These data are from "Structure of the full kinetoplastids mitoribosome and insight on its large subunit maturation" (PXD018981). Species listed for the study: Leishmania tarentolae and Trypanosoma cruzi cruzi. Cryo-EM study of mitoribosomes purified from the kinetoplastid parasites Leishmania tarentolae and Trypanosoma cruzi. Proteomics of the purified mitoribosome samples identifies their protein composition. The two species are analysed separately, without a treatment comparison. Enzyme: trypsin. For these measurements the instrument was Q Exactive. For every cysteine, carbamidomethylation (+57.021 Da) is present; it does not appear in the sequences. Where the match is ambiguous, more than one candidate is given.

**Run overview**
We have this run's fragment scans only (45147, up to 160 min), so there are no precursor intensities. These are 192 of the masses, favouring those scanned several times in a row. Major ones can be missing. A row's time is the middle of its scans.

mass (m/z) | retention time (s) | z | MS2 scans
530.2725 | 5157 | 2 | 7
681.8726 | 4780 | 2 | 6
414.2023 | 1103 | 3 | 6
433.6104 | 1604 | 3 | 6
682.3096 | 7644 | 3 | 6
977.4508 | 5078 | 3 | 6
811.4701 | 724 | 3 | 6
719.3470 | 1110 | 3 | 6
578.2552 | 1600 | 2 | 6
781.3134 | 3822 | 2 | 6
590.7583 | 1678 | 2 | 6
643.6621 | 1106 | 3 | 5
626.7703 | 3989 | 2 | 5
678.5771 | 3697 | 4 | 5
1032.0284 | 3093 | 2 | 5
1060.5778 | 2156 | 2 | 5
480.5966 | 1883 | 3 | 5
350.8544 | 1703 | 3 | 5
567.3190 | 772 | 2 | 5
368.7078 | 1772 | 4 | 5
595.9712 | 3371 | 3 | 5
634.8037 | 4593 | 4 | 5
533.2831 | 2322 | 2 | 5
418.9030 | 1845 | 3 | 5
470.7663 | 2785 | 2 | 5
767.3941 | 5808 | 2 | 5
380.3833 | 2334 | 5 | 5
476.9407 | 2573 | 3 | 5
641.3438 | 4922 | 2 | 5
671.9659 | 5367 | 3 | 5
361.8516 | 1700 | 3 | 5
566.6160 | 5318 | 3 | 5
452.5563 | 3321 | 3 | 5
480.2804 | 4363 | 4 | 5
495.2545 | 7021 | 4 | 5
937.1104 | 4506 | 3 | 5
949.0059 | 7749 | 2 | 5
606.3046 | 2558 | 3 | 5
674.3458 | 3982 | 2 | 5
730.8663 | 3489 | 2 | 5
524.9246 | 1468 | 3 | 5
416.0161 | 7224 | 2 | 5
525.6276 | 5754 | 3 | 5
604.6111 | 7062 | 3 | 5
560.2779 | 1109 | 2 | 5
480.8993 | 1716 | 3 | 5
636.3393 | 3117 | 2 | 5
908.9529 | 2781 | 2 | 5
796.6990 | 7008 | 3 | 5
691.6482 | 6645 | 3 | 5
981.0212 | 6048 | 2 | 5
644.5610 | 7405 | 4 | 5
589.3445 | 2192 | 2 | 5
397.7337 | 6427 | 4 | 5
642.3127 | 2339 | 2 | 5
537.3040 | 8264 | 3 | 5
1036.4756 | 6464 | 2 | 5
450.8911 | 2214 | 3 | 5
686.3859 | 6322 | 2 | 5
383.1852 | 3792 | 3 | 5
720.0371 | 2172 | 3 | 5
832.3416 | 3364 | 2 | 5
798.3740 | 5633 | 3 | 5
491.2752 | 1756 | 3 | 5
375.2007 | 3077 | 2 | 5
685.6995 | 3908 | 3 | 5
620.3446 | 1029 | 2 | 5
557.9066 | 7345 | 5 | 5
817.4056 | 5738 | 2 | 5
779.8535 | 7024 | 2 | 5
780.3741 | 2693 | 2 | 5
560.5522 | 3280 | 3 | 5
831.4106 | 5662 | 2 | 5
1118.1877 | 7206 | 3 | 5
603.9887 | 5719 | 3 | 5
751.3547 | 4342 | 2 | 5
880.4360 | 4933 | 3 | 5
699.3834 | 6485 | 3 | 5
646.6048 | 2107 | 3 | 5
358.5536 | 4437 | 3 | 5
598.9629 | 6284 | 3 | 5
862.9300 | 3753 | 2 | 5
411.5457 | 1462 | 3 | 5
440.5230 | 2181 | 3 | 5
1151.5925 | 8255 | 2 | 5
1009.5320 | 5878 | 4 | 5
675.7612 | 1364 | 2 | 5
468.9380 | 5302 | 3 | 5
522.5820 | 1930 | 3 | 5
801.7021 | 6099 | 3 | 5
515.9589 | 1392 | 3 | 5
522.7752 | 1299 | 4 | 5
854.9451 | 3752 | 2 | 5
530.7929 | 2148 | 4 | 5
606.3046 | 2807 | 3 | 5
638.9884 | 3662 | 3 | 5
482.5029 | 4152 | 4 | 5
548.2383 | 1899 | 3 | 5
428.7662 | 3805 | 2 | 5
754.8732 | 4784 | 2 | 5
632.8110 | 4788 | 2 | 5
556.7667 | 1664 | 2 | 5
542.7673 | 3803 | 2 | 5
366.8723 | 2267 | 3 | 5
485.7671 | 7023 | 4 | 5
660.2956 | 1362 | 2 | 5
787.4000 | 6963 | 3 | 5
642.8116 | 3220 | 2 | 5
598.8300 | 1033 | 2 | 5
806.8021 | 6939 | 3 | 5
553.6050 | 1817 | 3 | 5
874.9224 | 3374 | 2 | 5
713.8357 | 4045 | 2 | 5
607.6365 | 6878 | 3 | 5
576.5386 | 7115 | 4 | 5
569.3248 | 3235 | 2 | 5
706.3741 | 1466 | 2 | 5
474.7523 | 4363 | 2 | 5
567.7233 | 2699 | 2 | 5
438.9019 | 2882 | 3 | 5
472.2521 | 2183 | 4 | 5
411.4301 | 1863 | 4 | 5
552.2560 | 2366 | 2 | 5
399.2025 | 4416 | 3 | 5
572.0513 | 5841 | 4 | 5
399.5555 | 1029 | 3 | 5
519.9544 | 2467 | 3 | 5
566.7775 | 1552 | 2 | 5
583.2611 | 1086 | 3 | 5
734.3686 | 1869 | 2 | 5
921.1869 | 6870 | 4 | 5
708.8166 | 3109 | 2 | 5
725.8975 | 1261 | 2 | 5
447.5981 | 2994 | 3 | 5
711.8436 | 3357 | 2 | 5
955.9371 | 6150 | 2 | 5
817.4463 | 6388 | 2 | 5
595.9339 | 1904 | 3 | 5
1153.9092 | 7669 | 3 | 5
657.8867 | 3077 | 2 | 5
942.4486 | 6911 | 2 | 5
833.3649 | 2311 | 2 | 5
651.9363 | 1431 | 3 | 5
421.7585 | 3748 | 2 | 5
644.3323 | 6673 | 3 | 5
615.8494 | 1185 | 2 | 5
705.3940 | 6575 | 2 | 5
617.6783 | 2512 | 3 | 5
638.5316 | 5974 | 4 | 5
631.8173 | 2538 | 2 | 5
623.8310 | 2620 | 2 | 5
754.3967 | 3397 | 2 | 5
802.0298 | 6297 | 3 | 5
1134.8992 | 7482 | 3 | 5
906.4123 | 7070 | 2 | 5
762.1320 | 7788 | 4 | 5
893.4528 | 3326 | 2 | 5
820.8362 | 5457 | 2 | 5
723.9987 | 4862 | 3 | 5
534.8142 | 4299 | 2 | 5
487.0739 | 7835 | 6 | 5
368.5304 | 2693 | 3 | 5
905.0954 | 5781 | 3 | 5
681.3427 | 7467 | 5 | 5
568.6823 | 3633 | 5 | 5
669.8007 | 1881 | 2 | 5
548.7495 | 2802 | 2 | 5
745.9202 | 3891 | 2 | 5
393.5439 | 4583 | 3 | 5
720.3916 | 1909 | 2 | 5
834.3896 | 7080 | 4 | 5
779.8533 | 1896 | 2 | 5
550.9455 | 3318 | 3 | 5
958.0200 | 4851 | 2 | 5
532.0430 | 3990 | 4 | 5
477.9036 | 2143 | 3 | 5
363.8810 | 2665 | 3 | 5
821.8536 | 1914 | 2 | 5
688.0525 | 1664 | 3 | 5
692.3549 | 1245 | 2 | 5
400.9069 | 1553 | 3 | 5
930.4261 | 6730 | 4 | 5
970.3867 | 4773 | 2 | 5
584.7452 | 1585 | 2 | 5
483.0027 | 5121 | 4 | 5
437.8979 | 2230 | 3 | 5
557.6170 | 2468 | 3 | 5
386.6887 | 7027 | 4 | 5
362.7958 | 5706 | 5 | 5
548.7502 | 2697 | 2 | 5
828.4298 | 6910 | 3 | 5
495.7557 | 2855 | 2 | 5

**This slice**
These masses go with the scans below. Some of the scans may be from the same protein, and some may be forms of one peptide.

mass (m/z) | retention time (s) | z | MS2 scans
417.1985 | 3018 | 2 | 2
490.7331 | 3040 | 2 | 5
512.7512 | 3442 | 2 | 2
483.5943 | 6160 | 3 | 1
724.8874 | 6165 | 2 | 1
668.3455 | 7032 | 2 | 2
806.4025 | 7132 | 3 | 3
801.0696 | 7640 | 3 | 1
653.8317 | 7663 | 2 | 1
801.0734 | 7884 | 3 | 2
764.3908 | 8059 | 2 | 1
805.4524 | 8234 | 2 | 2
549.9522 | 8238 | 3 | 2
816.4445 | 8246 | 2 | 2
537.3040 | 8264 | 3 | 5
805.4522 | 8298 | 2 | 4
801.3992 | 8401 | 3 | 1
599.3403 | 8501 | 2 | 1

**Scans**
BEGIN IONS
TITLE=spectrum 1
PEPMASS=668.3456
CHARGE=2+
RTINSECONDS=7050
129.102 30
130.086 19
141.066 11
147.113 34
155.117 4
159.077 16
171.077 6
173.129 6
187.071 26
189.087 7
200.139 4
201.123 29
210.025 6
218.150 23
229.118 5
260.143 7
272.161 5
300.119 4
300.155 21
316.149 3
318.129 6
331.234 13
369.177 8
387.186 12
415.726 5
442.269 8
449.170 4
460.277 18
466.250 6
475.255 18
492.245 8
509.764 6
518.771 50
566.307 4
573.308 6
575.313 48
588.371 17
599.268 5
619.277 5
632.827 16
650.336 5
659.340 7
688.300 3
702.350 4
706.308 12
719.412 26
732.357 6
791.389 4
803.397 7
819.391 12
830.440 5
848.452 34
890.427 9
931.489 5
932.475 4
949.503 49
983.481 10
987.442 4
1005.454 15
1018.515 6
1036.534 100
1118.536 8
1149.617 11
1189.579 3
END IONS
Assigned peaks: 147.113 [y1] | 218.150 [y2] | 331.234 [y3] | 460.277 [y4] | 588.371 [y5] | 719.412 [y6] | 848.452 [y7] | 949.503 [y8] | 475.255 [y8^2+] | 1036.534 [y9] | 518.771 [y9^2+] | 1149.617 [y10] | 575.313 [y10^2+] | 632.827 [y11^2+] | 187.071 [b2] | 300.155 [b3] | 387.186 [b4] | 1005.454 [b9] | 1118.536 [b10] | 1189.579 [b11] | 129.102 [y1-18] | 130.086 [y1-17] | 200.139 [y2-18] | 201.123 [y2-17] | 442.269 [y4-18] | 830.440 [y7-18] | 415.726 [y7-18^2+] | 931.489 [y8-18] | 932.475 [y8-17] | 466.250 [y8-18^2+] | 1018.515 [y9-18] | 509.764 [y9-18^2+] | 566.307 [y10-18^2+] | 369.177 [b4-18] | 599.268 [b6-18] | 987.442 [b9-18] | 159.077 [a2] | 272.161 [a3] | 659.340 [precursor-18^2+] | 171.077 [internal ST-18] | 189.087 [internal ST] | 229.118 [internal DI] | 260.143 [internal MK] | 300.119 [internal STE-18] | 316.149 [internal DIS] | 318.129 [internal STE] | 449.170 [internal STEM]
Peptide call: ADISTEMKELAK (0.99)
Protein: dihydrolipoyllysine-residue acetyltransferase (ECC02_005820, A0A7J6Y4U5, Trypanosoma cruzi)

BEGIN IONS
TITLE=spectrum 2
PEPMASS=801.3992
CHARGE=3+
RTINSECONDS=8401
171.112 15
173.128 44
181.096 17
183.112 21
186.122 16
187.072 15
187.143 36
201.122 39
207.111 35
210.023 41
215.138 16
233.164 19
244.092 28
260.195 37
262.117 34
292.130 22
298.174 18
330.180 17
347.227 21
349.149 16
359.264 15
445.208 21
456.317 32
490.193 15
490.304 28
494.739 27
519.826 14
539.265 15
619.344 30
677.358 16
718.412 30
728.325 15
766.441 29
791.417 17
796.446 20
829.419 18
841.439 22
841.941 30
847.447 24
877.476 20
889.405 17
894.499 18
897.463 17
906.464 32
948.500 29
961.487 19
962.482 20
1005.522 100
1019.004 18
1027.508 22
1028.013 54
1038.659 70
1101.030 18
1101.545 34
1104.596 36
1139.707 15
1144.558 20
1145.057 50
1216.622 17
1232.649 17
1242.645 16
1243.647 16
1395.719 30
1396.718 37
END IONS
Assigned peaks: 260.195 [y2] | 359.264 [y3] | 490.304 [y4] | 619.344 [y5] | 718.412 [y6] | 847.447 [y7] | 948.500 [y8] | 1005.522 [y9] | 1104.596 [y10] | 1232.649 [y11] | 1395.719 [y12] | 841.439 [y15^2+] | 1101.545 [y19^2+] | 1145.057 [y20^2+] | 201.122 [b2] | 897.463 [y16-17^2+] | 961.487 [y17-18^2+] | 1019.004 [y18-18^2+] | 183.112 [b2-18] | 330.180 [b3-18] | 445.208 [b4-18] | 173.128 [a2] | 186.122 [internal GK] | 292.130 [internal YQ] | 841.941 [y15^2+ isotope] | 1396.718 [y12 isotope]
Peptide call: ISFN(+0.98)EETGKYQVGTEVEMVIK (0.60); alternatively ISFNEETGKYQVGTEVEMVIK isolated at M+1 (0.15); alternatively anything else (0.25)
Protein: dihydrolipoyllysine-residue acetyltransferase (ECC02_005820, A0A7J6Y4U5, Trypanosoma cruzi), if the peptide is right

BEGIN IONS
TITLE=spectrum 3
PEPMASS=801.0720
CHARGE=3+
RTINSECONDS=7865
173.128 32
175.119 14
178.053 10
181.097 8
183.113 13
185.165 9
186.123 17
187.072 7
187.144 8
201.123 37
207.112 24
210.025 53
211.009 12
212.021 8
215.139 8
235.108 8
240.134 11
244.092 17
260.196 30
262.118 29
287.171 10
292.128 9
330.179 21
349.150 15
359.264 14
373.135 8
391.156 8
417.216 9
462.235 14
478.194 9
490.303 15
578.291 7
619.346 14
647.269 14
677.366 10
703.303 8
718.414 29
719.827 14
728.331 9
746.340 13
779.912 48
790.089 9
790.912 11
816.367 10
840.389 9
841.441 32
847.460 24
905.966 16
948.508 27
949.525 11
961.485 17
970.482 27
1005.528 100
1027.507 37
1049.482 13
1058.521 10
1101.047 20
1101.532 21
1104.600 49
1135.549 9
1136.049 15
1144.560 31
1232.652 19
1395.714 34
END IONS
Assigned peaks: 260.196 [y2] | 359.264 [y3] | 490.303 [y4] | 619.346 [y5] | 718.414 [y6] | 847.460 [y7] | 948.508 [y8] | 1005.528 [y9] | 1104.600 [y10] | 1232.652 [y11] | 1395.714 [y12] | 790.912 [y14^2+] | 841.441 [y15^2+] | 905.966 [y16^2+] | 970.482 [y17^2+] | 1027.507 [y18^2+] | 1101.047 [y19^2+] | 1144.560 [y20^2+] | 201.123 [b2] | 462.235 [b4] | 961.485 [y17-18^2+] | 1135.549 [y20-18^2+] | 1136.049 [y20-17^2+] | 183.113 [b2-18] | 330.179 [b3-18] | 703.303 [b6-17] | 173.128 [a2] | 186.123 [internal GK] | 207.112 [internal SF-28] | 235.108 [internal SF] | 244.092 [internal NE] | 262.118 [internal FN] | 287.171 [internal TGK] | 292.128 [internal YQ] | 349.150 [internal SFN] | 373.135 [internal NEE] | 478.194 [internal SFNE]
Peptide call: ISFNEETGKYQVGTEVEMVIK (0.99)
Protein: dihydrolipoyllysine-residue acetyltransferase (ECC02_005820, A0A7J6Y4U5, Trypanosoma cruzi)

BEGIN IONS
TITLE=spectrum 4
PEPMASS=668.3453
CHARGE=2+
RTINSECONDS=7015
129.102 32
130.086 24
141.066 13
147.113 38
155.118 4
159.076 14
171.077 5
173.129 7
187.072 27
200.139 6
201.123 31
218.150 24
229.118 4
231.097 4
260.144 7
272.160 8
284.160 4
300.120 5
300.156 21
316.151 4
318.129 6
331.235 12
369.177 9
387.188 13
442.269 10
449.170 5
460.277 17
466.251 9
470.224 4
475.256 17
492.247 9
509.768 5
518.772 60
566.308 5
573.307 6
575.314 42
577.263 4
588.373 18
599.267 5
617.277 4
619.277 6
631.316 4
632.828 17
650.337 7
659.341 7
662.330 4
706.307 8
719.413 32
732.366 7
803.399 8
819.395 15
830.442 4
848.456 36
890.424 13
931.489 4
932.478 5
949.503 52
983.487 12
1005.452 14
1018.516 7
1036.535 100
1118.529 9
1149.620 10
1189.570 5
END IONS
The same precursor as scan 1. Recurring here: that scan's y7, y8, y8^2+, y9, y9^2+, y10, y10^2+ and y11^2+.
Assigned peaks: 147.113 [y1] | 218.150 [y2] | 331.235 [y3] | 460.277 [y4] | 588.373 [y5] | 719.413 [y6] | 848.456 [y7] | 949.503 [y8] | 475.256 [y8^2+] | 1036.535 [y9] | 518.772 [y9^2+] | 1149.620 [y10] | 575.314 [y10^2+] | 632.828 [y11^2+] | 187.072 [b2] | 300.156 [b3] | 387.188 [b4] | 617.277 [b6] | 1005.452 [b9] | 1189.570 [b11] | 129.102 [y1-18] | 130.086 [y1-17] | 200.139 [y2-18] | 201.123 [y2-17] | 442.269 [y4-18] | 830.442 [y7-18] | 931.489 [y8-18] | 932.478 [y8-17] | 466.251 [y8-18^2+] | 1018.516 [y9-18] | 509.768 [y9-18^2+] | 566.308 [y10-18^2+] | 369.177 [b4-18] | 470.224 [b5-18] | 599.267 [b6-18] | 159.076 [a2] | 272.160 [a3] | 659.341 [precursor-18^2+] | 229.118 [internal DI] | 231.097 [internal TE] | 260.144 [internal MK] | 300.120 [internal STE-18] | 316.151 [internal DIS] | 318.129 [internal STE] | 449.170 [internal STEM]
Peptide call: ADISTEMKELAK (0.99)
Protein: dihydrolipoyllysine-residue acetyltransferase (ECC02_005820, A0A7J6Y4U5, Trypanosoma cruzi)

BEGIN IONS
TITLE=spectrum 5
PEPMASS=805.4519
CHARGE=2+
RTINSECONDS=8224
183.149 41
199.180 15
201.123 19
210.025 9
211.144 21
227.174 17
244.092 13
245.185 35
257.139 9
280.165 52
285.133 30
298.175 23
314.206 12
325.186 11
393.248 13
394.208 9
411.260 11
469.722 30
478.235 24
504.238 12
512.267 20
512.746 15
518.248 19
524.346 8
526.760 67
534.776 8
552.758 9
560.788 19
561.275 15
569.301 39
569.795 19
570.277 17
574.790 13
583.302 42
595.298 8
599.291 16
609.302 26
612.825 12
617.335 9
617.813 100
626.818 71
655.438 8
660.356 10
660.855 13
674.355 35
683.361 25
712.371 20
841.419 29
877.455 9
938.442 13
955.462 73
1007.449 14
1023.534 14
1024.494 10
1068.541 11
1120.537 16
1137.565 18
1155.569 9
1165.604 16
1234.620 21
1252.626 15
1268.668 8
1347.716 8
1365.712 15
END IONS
Assigned peaks: 245.185 [y2] | 655.438 [y6] | 285.133 [b2] | 599.291 [b5] | 712.371 [b6] | 841.419 [b7] | 955.462 [b8] | 478.235 [b8^2+] | 526.760 [b9^2+] | 1165.604 [b10] | 583.302 [b10^2+] | 1252.626 [b11] | 626.818 [b11^2+] | 1365.712 [b12] | 683.361 [b12^2+] | 227.174 [y2-18] | 938.442 [b8-17] | 469.722 [b8-17^2+] | 518.248 [b9-17^2+] | 574.790 [b10-17^2+] | 1234.620 [b11-18] | 617.813 [b11-18^2+] | 674.355 [b12-18^2+] | 257.139 [a2] | 183.149 [internal PL-28] | 201.123 [internal LS] | 211.144 [internal PL] | 244.092 [internal EN] | 280.165 [internal PLS-18] | 298.175 [internal PLS] | 314.206 [internal LSL] | 325.186 [internal NPL] | 411.260 [internal PLSL] | 524.346 [internal PLSLL]
Peptide call: HFKDAIENPLSLLL (0.99)
Protein: dihydrolipoyllysine-residue acetyltransferase (ECC02_005820, A0A7J6Y4U5, Trypanosoma cruzi)

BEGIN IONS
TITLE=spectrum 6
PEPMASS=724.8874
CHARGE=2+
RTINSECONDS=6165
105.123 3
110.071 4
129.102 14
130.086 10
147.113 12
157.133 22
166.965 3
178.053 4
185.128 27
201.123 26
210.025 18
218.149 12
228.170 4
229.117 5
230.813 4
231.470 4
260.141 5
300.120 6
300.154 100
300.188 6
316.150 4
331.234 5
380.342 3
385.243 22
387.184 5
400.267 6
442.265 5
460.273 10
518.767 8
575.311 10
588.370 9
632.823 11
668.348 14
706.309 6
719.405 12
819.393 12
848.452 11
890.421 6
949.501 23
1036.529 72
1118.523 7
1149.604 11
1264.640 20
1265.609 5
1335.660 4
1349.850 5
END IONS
Relative to scan 1, the neutral mass is about 113.08 Da heavier. Recurring here: scan 1's y6, y7, y8, y9, y9^2+, y10, y10^2+ and y11^2+. Moved by the same mass: scan 1's b2 to 300.154 (b3 here), b9 to 1118.523 (b10 here).
Assigned peaks: 147.113 [y1] | 218.149 [y2] | 331.234 [y3] | 460.273 [y4] | 588.370 [y5] | 719.405 [y6] | 848.452 [y7] | 949.501 [y8] | 1036.529 [y9] | 518.767 [y9^2+] | 1149.604 [y10] | 575.311 [y10^2+] | 1264.640 [y11] | 632.823 [y11^2+] | 1335.660 [y12] | 668.348 [y12^2+] | 185.128 [b2] | 300.154 [b3] | 1118.523 [b10] | 129.102 [y1-18] | 130.086 [y1-17] | 201.123 [y2-17] | 442.265 [y4-18] | 157.133 [a2] | 229.117 [internal DI] | 260.141 [internal MK] | 316.150 [internal DIS] | 387.184 [internal ADIS]
Peptide call: LADISTEMKELAK (0.99)
Protein: dihydrolipoyllysine-residue acetyltransferase (ECC02_005820, A0A7J6Y4U5, Trypanosoma cruzi)

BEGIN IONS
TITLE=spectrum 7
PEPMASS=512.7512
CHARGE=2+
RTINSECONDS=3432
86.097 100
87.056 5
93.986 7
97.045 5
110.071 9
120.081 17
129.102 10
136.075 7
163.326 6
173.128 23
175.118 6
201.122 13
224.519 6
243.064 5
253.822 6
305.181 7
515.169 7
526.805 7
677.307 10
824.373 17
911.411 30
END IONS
Assigned peaks: 305.181 [y3] | 677.307 [y6] | 824.373 [y7] | 911.411 [y8] | 201.122 [b2] | 129.102 [y1-18] | 173.128 [a2] | 86.097 [imm L/I] | 87.056 [imm N] | 120.081 [imm F]
Peptide call: ISFNEETGK (0.98)
Protein: dihydrolipoyllysine-residue acetyltransferase (ECC02_005820, A0A7J6Y4U5, Trypanosoma cruzi)

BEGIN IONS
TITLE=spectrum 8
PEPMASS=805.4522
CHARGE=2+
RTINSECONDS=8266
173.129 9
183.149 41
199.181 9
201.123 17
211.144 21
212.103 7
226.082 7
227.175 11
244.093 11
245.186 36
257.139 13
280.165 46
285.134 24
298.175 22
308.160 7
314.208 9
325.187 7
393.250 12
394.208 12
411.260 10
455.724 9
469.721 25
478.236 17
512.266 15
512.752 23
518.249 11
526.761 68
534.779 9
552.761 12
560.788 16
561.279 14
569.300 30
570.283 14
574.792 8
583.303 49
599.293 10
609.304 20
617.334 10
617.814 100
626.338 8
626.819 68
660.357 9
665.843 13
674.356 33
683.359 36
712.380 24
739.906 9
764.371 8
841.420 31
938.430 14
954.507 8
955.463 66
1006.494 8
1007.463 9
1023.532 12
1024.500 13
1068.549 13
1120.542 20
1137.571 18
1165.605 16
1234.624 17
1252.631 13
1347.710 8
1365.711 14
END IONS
Same precursor as scan 5. The peaks in common include scan 5's b9^2+, b10, b10^2+, b11, b11^2+, b12, b12^2+ and y2.
Assigned peaks: 245.186 [y2] | 285.134 [b2] | 599.293 [b5] | 712.380 [b6] | 841.420 [b7] | 955.463 [b8] | 478.236 [b8^2+] | 526.761 [b9^2+] | 1165.605 [b10] | 583.303 [b10^2+] | 1252.631 [b11] | 626.819 [b11^2+] | 1365.711 [b12] | 683.359 [b12^2+] | 739.906 [b13^2+] | 227.175 [y2-18] | 938.430 [b8-17] | 469.721 [b8-17^2+] | 518.249 [b9-17^2+] | 574.792 [b10-17^2+] | 1234.624 [b11-18] | 617.814 [b11-18^2+] | 1347.710 [b12-18] | 674.356 [b12-18^2+] | 257.139 [a2] | 173.129 [internal LS-28] | 183.149 [internal PL-28] | 201.123 [internal LS] | 211.144 [internal PL] | 212.103 [internal NP] | 226.082 [internal EN-18] | 244.093 [internal EN] | 280.165 [internal PLS-18] | 298.175 [internal PLS] | 314.208 [internal LSL] | 325.187 [internal NPL] | 411.260 [internal PLSL]
Peptide call: HFKDAIENPLSLLL (0.99)
Protein: dihydrolipoyllysine-residue acetyltransferase (ECC02_005820, A0A7J6Y4U5, Trypanosoma cruzi)

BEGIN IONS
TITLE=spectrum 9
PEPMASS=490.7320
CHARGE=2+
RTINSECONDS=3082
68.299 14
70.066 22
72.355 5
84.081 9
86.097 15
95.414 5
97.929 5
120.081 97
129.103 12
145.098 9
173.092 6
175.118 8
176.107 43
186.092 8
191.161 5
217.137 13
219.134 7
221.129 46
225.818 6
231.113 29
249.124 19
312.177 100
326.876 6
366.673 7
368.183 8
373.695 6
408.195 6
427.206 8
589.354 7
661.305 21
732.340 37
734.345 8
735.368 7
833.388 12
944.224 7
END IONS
Assigned peaks: 175.118 [y1] | 312.177 [y2] | 427.206 [y3] | 661.305 [y5] | 732.340 [y6] | 366.673 [y6^2+] | 833.388 [y7] | 249.124 [b2] | 408.195 [y7-18^2+] | 231.113 [b2-18] | 221.129 [a2] | 145.098 [internal TA-28] | 173.092 [internal TA] | 120.081 [imm F]
Peptide call: FTASFDHR (0.99)
Protein: dihydrolipoyllysine-residue acetyltransferase (ECC02_005820, A0A7J6Y4U5, Trypanosoma cruzi)

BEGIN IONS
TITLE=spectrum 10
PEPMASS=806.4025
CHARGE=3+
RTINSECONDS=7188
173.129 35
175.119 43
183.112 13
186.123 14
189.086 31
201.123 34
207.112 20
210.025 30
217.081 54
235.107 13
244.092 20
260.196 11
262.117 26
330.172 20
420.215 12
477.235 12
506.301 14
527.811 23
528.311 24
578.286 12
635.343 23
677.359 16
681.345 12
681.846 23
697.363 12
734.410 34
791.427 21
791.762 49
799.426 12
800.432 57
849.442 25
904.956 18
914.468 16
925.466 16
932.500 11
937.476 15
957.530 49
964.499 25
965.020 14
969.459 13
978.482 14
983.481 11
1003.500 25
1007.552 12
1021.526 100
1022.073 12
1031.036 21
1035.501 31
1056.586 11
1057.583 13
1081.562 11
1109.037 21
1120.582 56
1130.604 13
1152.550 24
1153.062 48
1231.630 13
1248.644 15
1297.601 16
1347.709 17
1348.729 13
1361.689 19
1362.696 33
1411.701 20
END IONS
Compared with scan 3, this peptide measures about 15.99 Da heavier. Shared peaks include scan 3's b2 and y2. Shifted by that mass: that scan's y4 to 506.301, y5 to 635.343, y6 to 734.410, y8 to 964.499, y9 to 1021.526.
Assigned peaks: 260.196 [y2] | 506.301 [y4] | 635.343 [y5] | 734.410 [y6] | 964.499 [y8] | 1021.526 [y9] | 1120.582 [y10] | 1248.644 [y11] | 1411.701 [y12] | 849.442 [y15^2+] | 978.482 [y17^2+] | 1035.501 [y18^2+] | 1109.037 [y19^2+] | 1152.550 [y20^2+] | 201.123 [b2] | 1297.601 [b11] | 1003.500 [y9-18] | 1056.586 [y10-64] | 1231.630 [y11-17] | 1347.709 [y12-64] | 904.956 [y16-18^2+] | 183.112 [b2-18] | 173.129 [a2] | 1057.583 [y10-64 isotope]
Peptide call: ISFNEETGKYQVGTEVEM(+15.99)VIK (0.99)
Protein: dihydrolipoyllysine-residue acetyltransferase (ECC02_005820, A0A7J6Y4U5, Trypanosoma cruzi)

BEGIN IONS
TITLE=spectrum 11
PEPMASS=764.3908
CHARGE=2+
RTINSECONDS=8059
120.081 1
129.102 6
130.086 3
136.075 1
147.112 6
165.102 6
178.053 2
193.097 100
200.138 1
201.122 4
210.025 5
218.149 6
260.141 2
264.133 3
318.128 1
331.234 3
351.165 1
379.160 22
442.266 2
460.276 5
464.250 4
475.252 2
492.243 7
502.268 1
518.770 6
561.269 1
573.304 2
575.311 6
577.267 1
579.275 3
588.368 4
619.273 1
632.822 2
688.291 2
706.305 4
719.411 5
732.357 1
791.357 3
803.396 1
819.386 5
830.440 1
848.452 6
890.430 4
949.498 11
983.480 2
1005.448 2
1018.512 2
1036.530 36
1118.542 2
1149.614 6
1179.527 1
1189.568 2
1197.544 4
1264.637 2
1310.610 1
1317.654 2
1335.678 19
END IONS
Assigned peaks: no assignments
Peptide call: no confident match

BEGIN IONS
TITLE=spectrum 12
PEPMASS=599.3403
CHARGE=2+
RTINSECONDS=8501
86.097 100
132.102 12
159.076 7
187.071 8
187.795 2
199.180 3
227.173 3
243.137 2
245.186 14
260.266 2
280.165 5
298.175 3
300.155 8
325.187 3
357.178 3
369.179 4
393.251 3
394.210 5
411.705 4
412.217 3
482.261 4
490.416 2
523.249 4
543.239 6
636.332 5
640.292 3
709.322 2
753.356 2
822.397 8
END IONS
Compared with scan 5, this peptide measures about 412.22 Da lighter. Recurring here: that scan's y2. Moved by the same mass: that scan's b5 to 187.071 (b2 here), b6 to 300.155 (b3 here), b8 to 543.239 (b5 here).
Assigned peaks: 132.102 [y1] | 245.186 [y2] | 187.071 [b2] | 300.155 [b3] | 543.239 [b5] | 640.292 [b6] | 227.173 [y2-18] | 822.397 [b8-18] | 159.076 [a2] | 280.165 [internal PLS-18] | 298.175 [internal PLS] | 325.187 [internal NPL] | 357.178 [internal IEN] | 412.217 [internal NPLS] | 86.097 [imm L/I]
Peptide call: DAIENPLSLLL (0.99)
Protein: dihydrolipoyllysine-residue acetyltransferase (ECC02_005820, A0A7J6Y4U5, Trypanosoma cruzi)

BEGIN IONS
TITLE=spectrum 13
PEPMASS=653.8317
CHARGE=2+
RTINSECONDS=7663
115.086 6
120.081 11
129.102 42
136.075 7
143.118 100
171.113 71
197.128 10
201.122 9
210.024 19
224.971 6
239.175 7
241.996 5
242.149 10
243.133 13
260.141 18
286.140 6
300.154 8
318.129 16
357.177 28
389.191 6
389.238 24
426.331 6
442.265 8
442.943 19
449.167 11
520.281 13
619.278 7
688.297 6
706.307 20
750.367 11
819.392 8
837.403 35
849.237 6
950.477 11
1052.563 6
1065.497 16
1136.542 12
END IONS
Assigned peaks: 389.238 [y3] | 520.281 [y4] | 750.367 [y6] | 837.403 [y7] | 950.477 [y8] | 1065.497 [y9] | 1136.542 [y10] | 171.113 [b2] | 242.149 [b3] | 357.177 [b4] | 243.133 [y2-18] | 819.392 [y7-18] | 143.118 [a2] | 201.122 [internal IS] | 260.141 [internal MK] | 300.154 [internal LAD] | 318.129 [internal STE] | 449.167 [internal STEM]
Peptide call: GLADISTEMKEL (0.99)
Protein: dihydrolipoyllysine-residue acetyltransferase (ECC02_005820, A0A7J6Y4U5, Trypanosoma cruzi)

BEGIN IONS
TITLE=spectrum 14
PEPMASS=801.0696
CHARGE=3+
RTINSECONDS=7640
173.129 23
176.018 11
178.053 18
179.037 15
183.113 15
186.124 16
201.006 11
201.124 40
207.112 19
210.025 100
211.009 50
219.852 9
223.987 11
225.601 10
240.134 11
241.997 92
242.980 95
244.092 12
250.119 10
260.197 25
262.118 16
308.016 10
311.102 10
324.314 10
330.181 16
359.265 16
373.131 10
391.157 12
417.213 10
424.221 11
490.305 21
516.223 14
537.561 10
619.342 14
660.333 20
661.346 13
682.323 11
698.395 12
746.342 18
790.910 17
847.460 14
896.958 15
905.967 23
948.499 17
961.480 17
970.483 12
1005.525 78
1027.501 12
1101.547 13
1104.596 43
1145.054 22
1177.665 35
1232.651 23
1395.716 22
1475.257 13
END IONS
The same precursor as scan 3, but 4 min earlier. Shared peaks include that scan's y9, y10, y11, y12, y14^2+, y16^2+, y17^2+ and y18^2+.
Assigned peaks: 260.197 [y2] | 359.265 [y3] | 490.305 [y4] | 619.342 [y5] | 847.460 [y7] | 948.499 [y8] | 1005.525 [y9] | 1104.596 [y10] | 1232.651 [y11] | 1395.716 [y12] | 790.910 [y14^2+] | 905.967 [y16^2+] | 970.483 [y17^2+] | 1027.501 [y18^2+] | 201.124 [b2] | 896.958 [y16-18^2+] | 961.480 [y17-18^2+] | 183.113 [b2-18] | 330.181 [b3-18] | 173.129 [a2]
Peptide call: ISFNEETGKYQVGTEVEMVIK (0.99)
Protein: dihydrolipoyllysine-residue acetyltransferase (ECC02_005820, A0A7J6Y4U5, Trypanosoma cruzi)

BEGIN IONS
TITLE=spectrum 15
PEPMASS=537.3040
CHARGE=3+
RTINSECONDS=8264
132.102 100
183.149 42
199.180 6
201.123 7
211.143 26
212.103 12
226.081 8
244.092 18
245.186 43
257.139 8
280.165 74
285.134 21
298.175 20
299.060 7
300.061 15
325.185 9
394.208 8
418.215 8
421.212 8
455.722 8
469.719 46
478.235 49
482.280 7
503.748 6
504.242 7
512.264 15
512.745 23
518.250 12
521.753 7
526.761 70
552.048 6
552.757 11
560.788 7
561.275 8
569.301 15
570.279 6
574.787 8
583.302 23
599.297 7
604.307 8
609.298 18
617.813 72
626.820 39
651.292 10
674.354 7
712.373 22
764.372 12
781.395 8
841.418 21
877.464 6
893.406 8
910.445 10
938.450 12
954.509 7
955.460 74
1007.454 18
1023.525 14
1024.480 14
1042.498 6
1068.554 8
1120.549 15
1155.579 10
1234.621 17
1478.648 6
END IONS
Same neutral mass as scan 8, in a different charge state and at about the same time. Recurring here: that scan's b6, b7, b8, b8^2+, b9^2+, b10^2+, b11^2+ and y2.
Assigned peaks: 132.102 [y1] | 245.186 [y2] | 285.134 [b2] | 599.297 [b5] | 712.373 [b6] | 841.418 [b7] | 421.212 [b7^2+] | 955.460 [b8] | 478.235 [b8^2+] | 526.761 [b9^2+] | 583.302 [b10^2+] | 626.820 [b11^2+] | 469.719 [b8-17^2+] | 518.250 [b9-17^2+] | 574.787 [b10-17^2+] | 1234.621 [b11-18] | 617.813 [b11-18^2+] | 674.354 [b12-18^2+] | 257.139 [a2] | 183.149 [internal PL-28] | 201.123 [internal LS] | 211.143 [internal PL] | 212.103 [internal NP] | 226.081 [internal EN-18] | 244.092 [internal EN] | 280.165 [internal PLS-18] | 298.175 [internal PLS] | 325.185 [internal NPL]
Peptide call: HFKDAIENPLSLLL (0.99)
Protein: dihydrolipoyllysine-residue acetyltransferase (ECC02_005820, A0A7J6Y4U5, Trypanosoma cruzi)

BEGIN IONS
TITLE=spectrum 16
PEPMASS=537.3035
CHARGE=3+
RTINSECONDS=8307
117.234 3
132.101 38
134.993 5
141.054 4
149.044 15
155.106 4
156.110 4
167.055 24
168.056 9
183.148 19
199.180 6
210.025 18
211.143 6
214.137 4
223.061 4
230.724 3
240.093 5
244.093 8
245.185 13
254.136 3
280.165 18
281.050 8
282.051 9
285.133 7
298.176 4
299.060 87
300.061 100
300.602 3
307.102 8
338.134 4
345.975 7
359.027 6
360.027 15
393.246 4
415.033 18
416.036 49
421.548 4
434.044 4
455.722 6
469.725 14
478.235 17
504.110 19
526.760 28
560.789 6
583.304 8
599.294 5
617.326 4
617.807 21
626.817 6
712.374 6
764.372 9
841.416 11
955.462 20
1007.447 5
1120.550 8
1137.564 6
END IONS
The same neutral mass as scan 5, in a different charge state. The peaks in common include that scan's b6, b7, b8, b8^2+, b9^2+, b10^2+, b11^2+ and y2.
Assigned peaks: 132.101 [y1] | 245.185 [y2] | 285.133 [b2] | 599.294 [b5] | 712.374 [b6] | 841.416 [b7] | 955.462 [b8] | 478.235 [b8^2+] | 526.760 [b9^2+] | 583.304 [b10^2+] | 626.817 [b11^2+] | 469.725 [b8-17^2+] | 617.807 [b11-18^2+] | 280.165 [internal PLS-18] | 298.176 [internal PLS]
Peptide call: HFKDAIENPLSLLL (0.99)
Protein: dihydrolipoyllysine-residue acetyltransferase (ECC02_005820, A0A7J6Y4U5, Trypanosoma cruzi)

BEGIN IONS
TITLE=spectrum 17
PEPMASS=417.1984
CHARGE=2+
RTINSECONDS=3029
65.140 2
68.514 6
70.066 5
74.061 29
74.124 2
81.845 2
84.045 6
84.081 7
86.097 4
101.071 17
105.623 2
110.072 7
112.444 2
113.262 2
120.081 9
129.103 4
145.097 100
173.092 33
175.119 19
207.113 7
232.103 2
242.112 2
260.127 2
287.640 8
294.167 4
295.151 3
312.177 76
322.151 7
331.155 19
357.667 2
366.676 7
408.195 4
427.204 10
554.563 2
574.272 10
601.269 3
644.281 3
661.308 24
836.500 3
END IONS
Relative to scan 9, the neutral mass is about 147.07 Da lighter. The peaks in common include that scan's y1, y2, y3, y5 and y6^2+.
Assigned peaks: 175.119 [y1] | 312.177 [y2] | 427.204 [y3] | 574.272 [y4] | 287.640 [y4^2+] | 661.308 [y5] | 331.155 [y5^2+] | 366.676 [y6^2+] | 173.092 [b2] | 260.127 [b3] | 294.167 [y2-18] | 295.151 [y2-17] | 644.281 [y5-17] | 322.151 [y5-18^2+] | 357.667 [y6-18^2+] | 242.112 [b3-18] | 74.061 [a1] | 145.097 [a2] | 408.195 [precursor-18^2+] | 110.072 [imm H] | 120.081 [imm F]
Peptide call: TASFDHR (0.99)
Protein: dihydrolipoyllysine-residue acetyltransferase (ECC02_005820, A0A7J6Y4U5, Trypanosoma cruzi)

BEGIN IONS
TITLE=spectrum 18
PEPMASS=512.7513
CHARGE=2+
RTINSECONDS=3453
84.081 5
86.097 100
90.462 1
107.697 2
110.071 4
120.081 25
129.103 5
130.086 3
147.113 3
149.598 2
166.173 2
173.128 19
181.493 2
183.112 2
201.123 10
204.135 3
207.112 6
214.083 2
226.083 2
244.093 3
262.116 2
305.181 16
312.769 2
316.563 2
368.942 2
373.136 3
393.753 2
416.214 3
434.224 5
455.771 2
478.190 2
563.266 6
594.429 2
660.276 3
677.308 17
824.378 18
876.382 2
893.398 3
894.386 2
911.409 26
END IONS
The same precursor as scan 7 and at about the same time. Shared peaks include scan 7's b2, y3, y6, y7 and y8.
Assigned peaks: 147.113 [y1] | 204.135 [y2] | 305.181 [y3] | 434.224 [y4] | 563.266 [y5] | 677.308 [y6] | 824.378 [y7] | 911.409 [y8] | 201.123 [b2] | 129.103 [y1-18] | 130.086 [y1-17] | 416.214 [y4-18] | 660.276 [y6-17] | 893.398 [y8-18] | 894.386 [y8-17] | 183.112 [b2-18] | 173.128 [a2] | 226.083 [internal NE-18] | 244.093 [internal NE] | 262.116 [internal FN] | 373.136 [internal NEE] | 478.190 [internal SFNE] | 84.081 [imm K-17] | 86.097 [imm L/I] | 120.081 [imm F]
Peptide call: ISFNEETGK (0.99)
Protein: dihydrolipoyllysine-residue acetyltransferase (ECC02_005820, A0A7J6Y4U5, Trypanosoma cruzi)

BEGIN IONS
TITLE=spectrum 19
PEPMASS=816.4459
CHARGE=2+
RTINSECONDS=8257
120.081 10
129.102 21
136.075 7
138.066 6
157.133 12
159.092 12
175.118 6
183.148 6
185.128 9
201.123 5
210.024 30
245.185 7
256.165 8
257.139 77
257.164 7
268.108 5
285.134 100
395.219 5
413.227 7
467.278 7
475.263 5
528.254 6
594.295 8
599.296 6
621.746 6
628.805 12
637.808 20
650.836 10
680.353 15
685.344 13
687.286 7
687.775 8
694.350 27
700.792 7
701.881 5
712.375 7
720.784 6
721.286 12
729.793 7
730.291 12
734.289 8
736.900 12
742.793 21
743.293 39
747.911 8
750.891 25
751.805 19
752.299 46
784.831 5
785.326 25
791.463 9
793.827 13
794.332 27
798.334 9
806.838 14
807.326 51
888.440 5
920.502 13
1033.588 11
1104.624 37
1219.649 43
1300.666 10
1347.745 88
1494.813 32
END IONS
Relative to scan 15, this peptide measures about 21.99 Da heavier. Shared peaks include scan 15's b2, b5, b6 and y2. Moved by the same mass, divided by the ion's charge: that scan's b10^2+ to 594.295, b11^2+ to 637.808.
Assigned peaks: 245.185 [y2] | 920.502 [y8] | 1033.588 [y9] | 1104.624 [y10] | 1219.649 [y11] | 1347.745 [y12] | 1494.813 [y13] | 747.911 [y13^2+] | 285.134 [b2] | 413.227 [b3] | 528.254 [b4] | 599.296 [b5] | 712.375 [b6] | 594.295 [b10^2+] | 637.808 [b11^2+] | 694.350 [b12^2+] | 750.891 [b13^2+] | 395.219 [b3-18] | 628.805 [b11-18^2+] | 685.344 [b12-18^2+] | 257.139 [a2] | 157.133 [internal AI-28] | 185.128 [internal AI] | 201.123 [internal LS] | 120.081 [imm F]
Peptide call: HFKDAIENPLSLLL with a sodium ion in place of a proton (+21.982 Da) (unlocalised) (0.90)
Protein: dihydrolipoyllysine-residue acetyltransferase (ECC02_005820, A0A7J6Y4U5, Trypanosoma cruzi)

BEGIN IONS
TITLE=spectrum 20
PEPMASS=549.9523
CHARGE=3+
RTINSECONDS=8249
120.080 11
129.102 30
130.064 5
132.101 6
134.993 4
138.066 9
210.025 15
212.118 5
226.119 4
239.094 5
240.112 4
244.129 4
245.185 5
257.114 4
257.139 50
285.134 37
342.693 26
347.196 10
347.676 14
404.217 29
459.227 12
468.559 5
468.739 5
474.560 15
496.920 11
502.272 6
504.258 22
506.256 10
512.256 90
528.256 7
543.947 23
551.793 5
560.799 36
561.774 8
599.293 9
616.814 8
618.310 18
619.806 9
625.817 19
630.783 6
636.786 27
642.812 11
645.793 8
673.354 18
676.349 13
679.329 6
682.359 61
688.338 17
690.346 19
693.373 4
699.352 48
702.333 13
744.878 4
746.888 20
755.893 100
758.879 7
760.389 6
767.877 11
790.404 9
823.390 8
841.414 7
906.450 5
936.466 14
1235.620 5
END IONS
Assigned peaks: no assignments
Peptide call: no reliable match

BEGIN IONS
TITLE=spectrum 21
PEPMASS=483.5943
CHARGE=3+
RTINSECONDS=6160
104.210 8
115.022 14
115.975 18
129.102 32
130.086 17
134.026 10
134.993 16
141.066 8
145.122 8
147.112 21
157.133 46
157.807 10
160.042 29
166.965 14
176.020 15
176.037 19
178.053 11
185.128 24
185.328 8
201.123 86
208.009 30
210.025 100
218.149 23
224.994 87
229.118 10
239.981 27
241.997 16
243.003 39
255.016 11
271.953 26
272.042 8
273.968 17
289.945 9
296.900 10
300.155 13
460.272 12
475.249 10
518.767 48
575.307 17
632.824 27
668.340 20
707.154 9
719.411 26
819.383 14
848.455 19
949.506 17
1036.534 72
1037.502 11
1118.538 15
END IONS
The same neutral mass as scan 6, in a different charge state and at about the same time. Recurring here: scan 6's y6, y7, y8, y9, y9^2+, y10^2+, y11^2+ and y12^2+.
Assigned peaks: 147.112 [y1] | 218.149 [y2] | 460.272 [y4] | 719.411 [y6] | 848.455 [y7] | 949.506 [y8] | 475.249 [y8^2+] | 1036.534 [y9] | 518.767 [y9^2+] | 575.307 [y10^2+] | 632.824 [y11^2+] | 668.340 [y12^2+] | 185.128 [b2] | 300.155 [b3] | 1118.538 [b10] | 129.102 [y1-18] | 130.086 [y1-17] | 201.123 [y2-17] | 157.133 [a2] | 229.118 [internal DI]
Peptide call: LADISTEMKELAK (0.99)
Protein: dihydrolipoyllysine-residue acetyltransferase (ECC02_005820, A0A7J6Y4U5, Trypanosoma cruzi)

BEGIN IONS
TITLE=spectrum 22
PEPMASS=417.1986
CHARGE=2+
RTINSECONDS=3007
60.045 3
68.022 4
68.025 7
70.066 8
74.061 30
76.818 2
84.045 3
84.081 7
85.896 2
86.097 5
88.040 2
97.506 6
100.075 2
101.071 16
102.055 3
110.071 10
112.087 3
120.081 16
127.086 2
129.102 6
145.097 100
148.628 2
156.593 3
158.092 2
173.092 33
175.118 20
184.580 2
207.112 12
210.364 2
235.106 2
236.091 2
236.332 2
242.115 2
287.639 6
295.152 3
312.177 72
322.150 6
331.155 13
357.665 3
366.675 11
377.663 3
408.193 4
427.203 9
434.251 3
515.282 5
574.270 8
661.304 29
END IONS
Same precursor as scan 17 and at about the same time. Shared peaks include scan 17's y1, y2, y3, y4, y4^2+, y5, y5^2+ and y6^2+.
Assigned peaks: 175.118 [y1] | 312.177 [y2] | 427.203 [y3] | 574.270 [y4] | 287.639 [y4^2+] | 661.304 [y5] | 331.155 [y5^2+] | 366.675 [y6^2+] | 173.092 [b2] | 158.092 [y1-17] | 295.152 [y2-17] | 322.150 [y5-18^2+] | 357.665 [y6-18^2+] | 242.115 [b3-18] | 74.061 [a1] | 145.097 [a2] | 408.193 [precursor-18^2+] | 207.112 [internal SF-28] | 235.106 [internal SF] | 60.045 [imm S] | 88.040 [imm D] | 110.071 [imm H] | 112.087 [imm R-17] | 120.081 [imm F]
Peptide call: TASFDHR (0.99)
Protein: dihydrolipoyllysine-residue acetyltransferase (ECC02_005820, A0A7J6Y4U5, Trypanosoma cruzi)

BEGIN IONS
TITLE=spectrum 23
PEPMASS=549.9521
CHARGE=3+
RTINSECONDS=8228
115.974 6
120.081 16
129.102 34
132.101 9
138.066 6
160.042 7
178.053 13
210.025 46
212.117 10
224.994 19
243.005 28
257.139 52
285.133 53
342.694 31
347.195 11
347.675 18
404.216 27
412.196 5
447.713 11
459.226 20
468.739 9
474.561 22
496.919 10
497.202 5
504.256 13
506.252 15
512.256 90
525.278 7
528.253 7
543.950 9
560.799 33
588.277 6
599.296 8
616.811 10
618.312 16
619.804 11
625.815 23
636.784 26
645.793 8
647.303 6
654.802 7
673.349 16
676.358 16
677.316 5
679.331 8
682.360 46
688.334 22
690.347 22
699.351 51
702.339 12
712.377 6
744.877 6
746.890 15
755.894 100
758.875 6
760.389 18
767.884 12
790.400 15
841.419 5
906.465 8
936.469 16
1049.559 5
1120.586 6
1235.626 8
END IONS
Compared with scan 15, the neutral mass is about 37.94 Da heavier. Recurring here: scan 15's b2, b5, b6 and y1. Shifted by that mass, divided by the ion's charge: scan 15's b8^2+ to 497.202, b11^2+ to 645.793.
Assigned peaks: 132.101 [y1] | 936.469 [y8] | 1049.559 [y9] | 1120.586 [y10] | 1235.626 [y11] | 682.360 [y12^2+] | 755.894 [y13^2+] | 285.133 [b2] | 528.253 [b4] | 599.296 [b5] | 712.377 [b6] | 497.202 [b8^2+] | 645.793 [b11^2+] | 702.339 [b12^2+] | 758.875 [b13^2+] | 673.349 [y12-18^2+] | 746.890 [y13-18^2+] | 636.784 [b11-18^2+] | 257.139 [a2] | 543.950 [precursor-18^3+] | 120.081 [imm F]
Peptide call: HFKDAIENPLSLLL plus a calcium ion in place of two protons (+37.947 Da), site not determined (0.90)
Protein: dihydrolipoyllysine-residue acetyltransferase (ECC02_005820, A0A7J6Y4U5, Trypanosoma cruzi)

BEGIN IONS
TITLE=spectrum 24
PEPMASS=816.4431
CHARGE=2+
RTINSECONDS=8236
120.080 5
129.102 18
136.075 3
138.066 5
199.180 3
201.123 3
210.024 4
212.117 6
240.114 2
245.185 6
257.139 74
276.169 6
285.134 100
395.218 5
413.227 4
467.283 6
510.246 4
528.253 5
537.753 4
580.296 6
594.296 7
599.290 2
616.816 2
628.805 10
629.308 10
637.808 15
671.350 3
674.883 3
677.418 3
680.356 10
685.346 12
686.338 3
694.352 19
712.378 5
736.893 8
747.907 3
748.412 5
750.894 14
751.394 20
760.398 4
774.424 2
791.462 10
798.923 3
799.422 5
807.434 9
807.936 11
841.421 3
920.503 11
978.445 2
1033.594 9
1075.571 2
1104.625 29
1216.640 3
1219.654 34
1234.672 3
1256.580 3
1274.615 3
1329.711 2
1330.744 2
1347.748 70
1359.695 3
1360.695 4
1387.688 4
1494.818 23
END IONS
Same neutral mass and time as scan 19, whose y2, y8, y9, y10, y11, y12, y13 and y13^2+ recur. So it is probably the same peptide, although on its own this scan gives no match.
Assigned peaks: no assignments
Peptide call: no peptide assigned

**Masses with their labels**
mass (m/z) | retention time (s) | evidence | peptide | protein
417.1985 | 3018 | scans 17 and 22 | TASFDHR | dihydrolipoyllysine-residue acetyltransferase (A0A7J6Y4U5)
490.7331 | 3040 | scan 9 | FTASFDHR | dihydrolipoyllysine-residue acetyltransferase (A0A7J6Y4U5)
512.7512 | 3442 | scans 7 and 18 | ISFNEETGK | dihydrolipoyllysine-residue acetyltransferase (A0A7J6Y4U5)
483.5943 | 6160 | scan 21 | LADISTEMKELAK | dihydrolipoyllysine-residue acetyltransferase (A0A7J6Y4U5)
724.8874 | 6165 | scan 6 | LADISTEMKELAK | dihydrolipoyllysine-residue acetyltransferase (A0A7J6Y4U5)
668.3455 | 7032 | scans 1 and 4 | ADISTEMKELAK | dihydrolipoyllysine-residue acetyltransferase (A0A7J6Y4U5)
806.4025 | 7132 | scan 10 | ISFNEETGKYQVGTEVEM(+15.99)VIK | dihydrolipoyllysine-residue acetyltransferase (A0A7J6Y4U5)
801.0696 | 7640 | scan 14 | ISFNEETGKYQVGTEVEMVIK | dihydrolipoyllysine-residue acetyltransferase (A0A7J6Y4U5)
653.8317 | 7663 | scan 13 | GLADISTEMKEL | dihydrolipoyllysine-residue acetyltransferase (A0A7J6Y4U5)
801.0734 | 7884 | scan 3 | ISFNEETGKYQVGTEVEMVIK | dihydrolipoyllysine-residue acetyltransferase (A0A7J6Y4U5)
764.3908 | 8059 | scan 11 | unlabelled | -
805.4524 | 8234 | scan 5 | HFKDAIENPLSLLL | dihydrolipoyllysine-residue acetyltransferase (A0A7J6Y4U5)
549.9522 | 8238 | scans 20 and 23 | HFKDAIENPLSLLL with a calcium ion in place of two protons (+37.947 Da); the site is not settled | dihydrolipoyllysine-residue acetyltransferase (A0A7J6Y4U5)
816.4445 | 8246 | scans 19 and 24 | HFKDAIENPLSLLL with a sodium ion in place of a proton (+21.982 Da) (unlocalised) | dihydrolipoyllysine-residue acetyltransferase (A0A7J6Y4U5)
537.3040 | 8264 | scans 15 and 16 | HFKDAIENPLSLLL | dihydrolipoyllysine-residue acetyltransferase (A0A7J6Y4U5)
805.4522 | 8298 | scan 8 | HFKDAIENPLSLLL | dihydrolipoyllysine-residue acetyltransferase (A0A7J6Y4U5)
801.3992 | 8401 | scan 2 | ISFN(+0.98)EETGKYQVGTEVEMVIK (uncertain) | dihydrolipoyllysine-residue acetyltransferase (A0A7J6Y4U5), if the peptide is right
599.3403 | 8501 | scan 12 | DAIENPLSLLL | dihydrolipoyllysine-residue acetyltransferase (A0A7J6Y4U5)

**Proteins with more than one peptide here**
- Scans 1, 3, 4, 5, 6, 7, 8, 9, 10, 12, 13, 14, 15, 16, 17, 18, 19, 21, 22 and 23: 9 peptides of dihydrolipoyllysine-residue acetyltransferase (ECC02_005820, A0A7J6Y4U5, Trypanosoma cruzi). These scans cover residues 351-364, 417-445 and 458-471 of its 471 residues. Scan 2 may belong here too.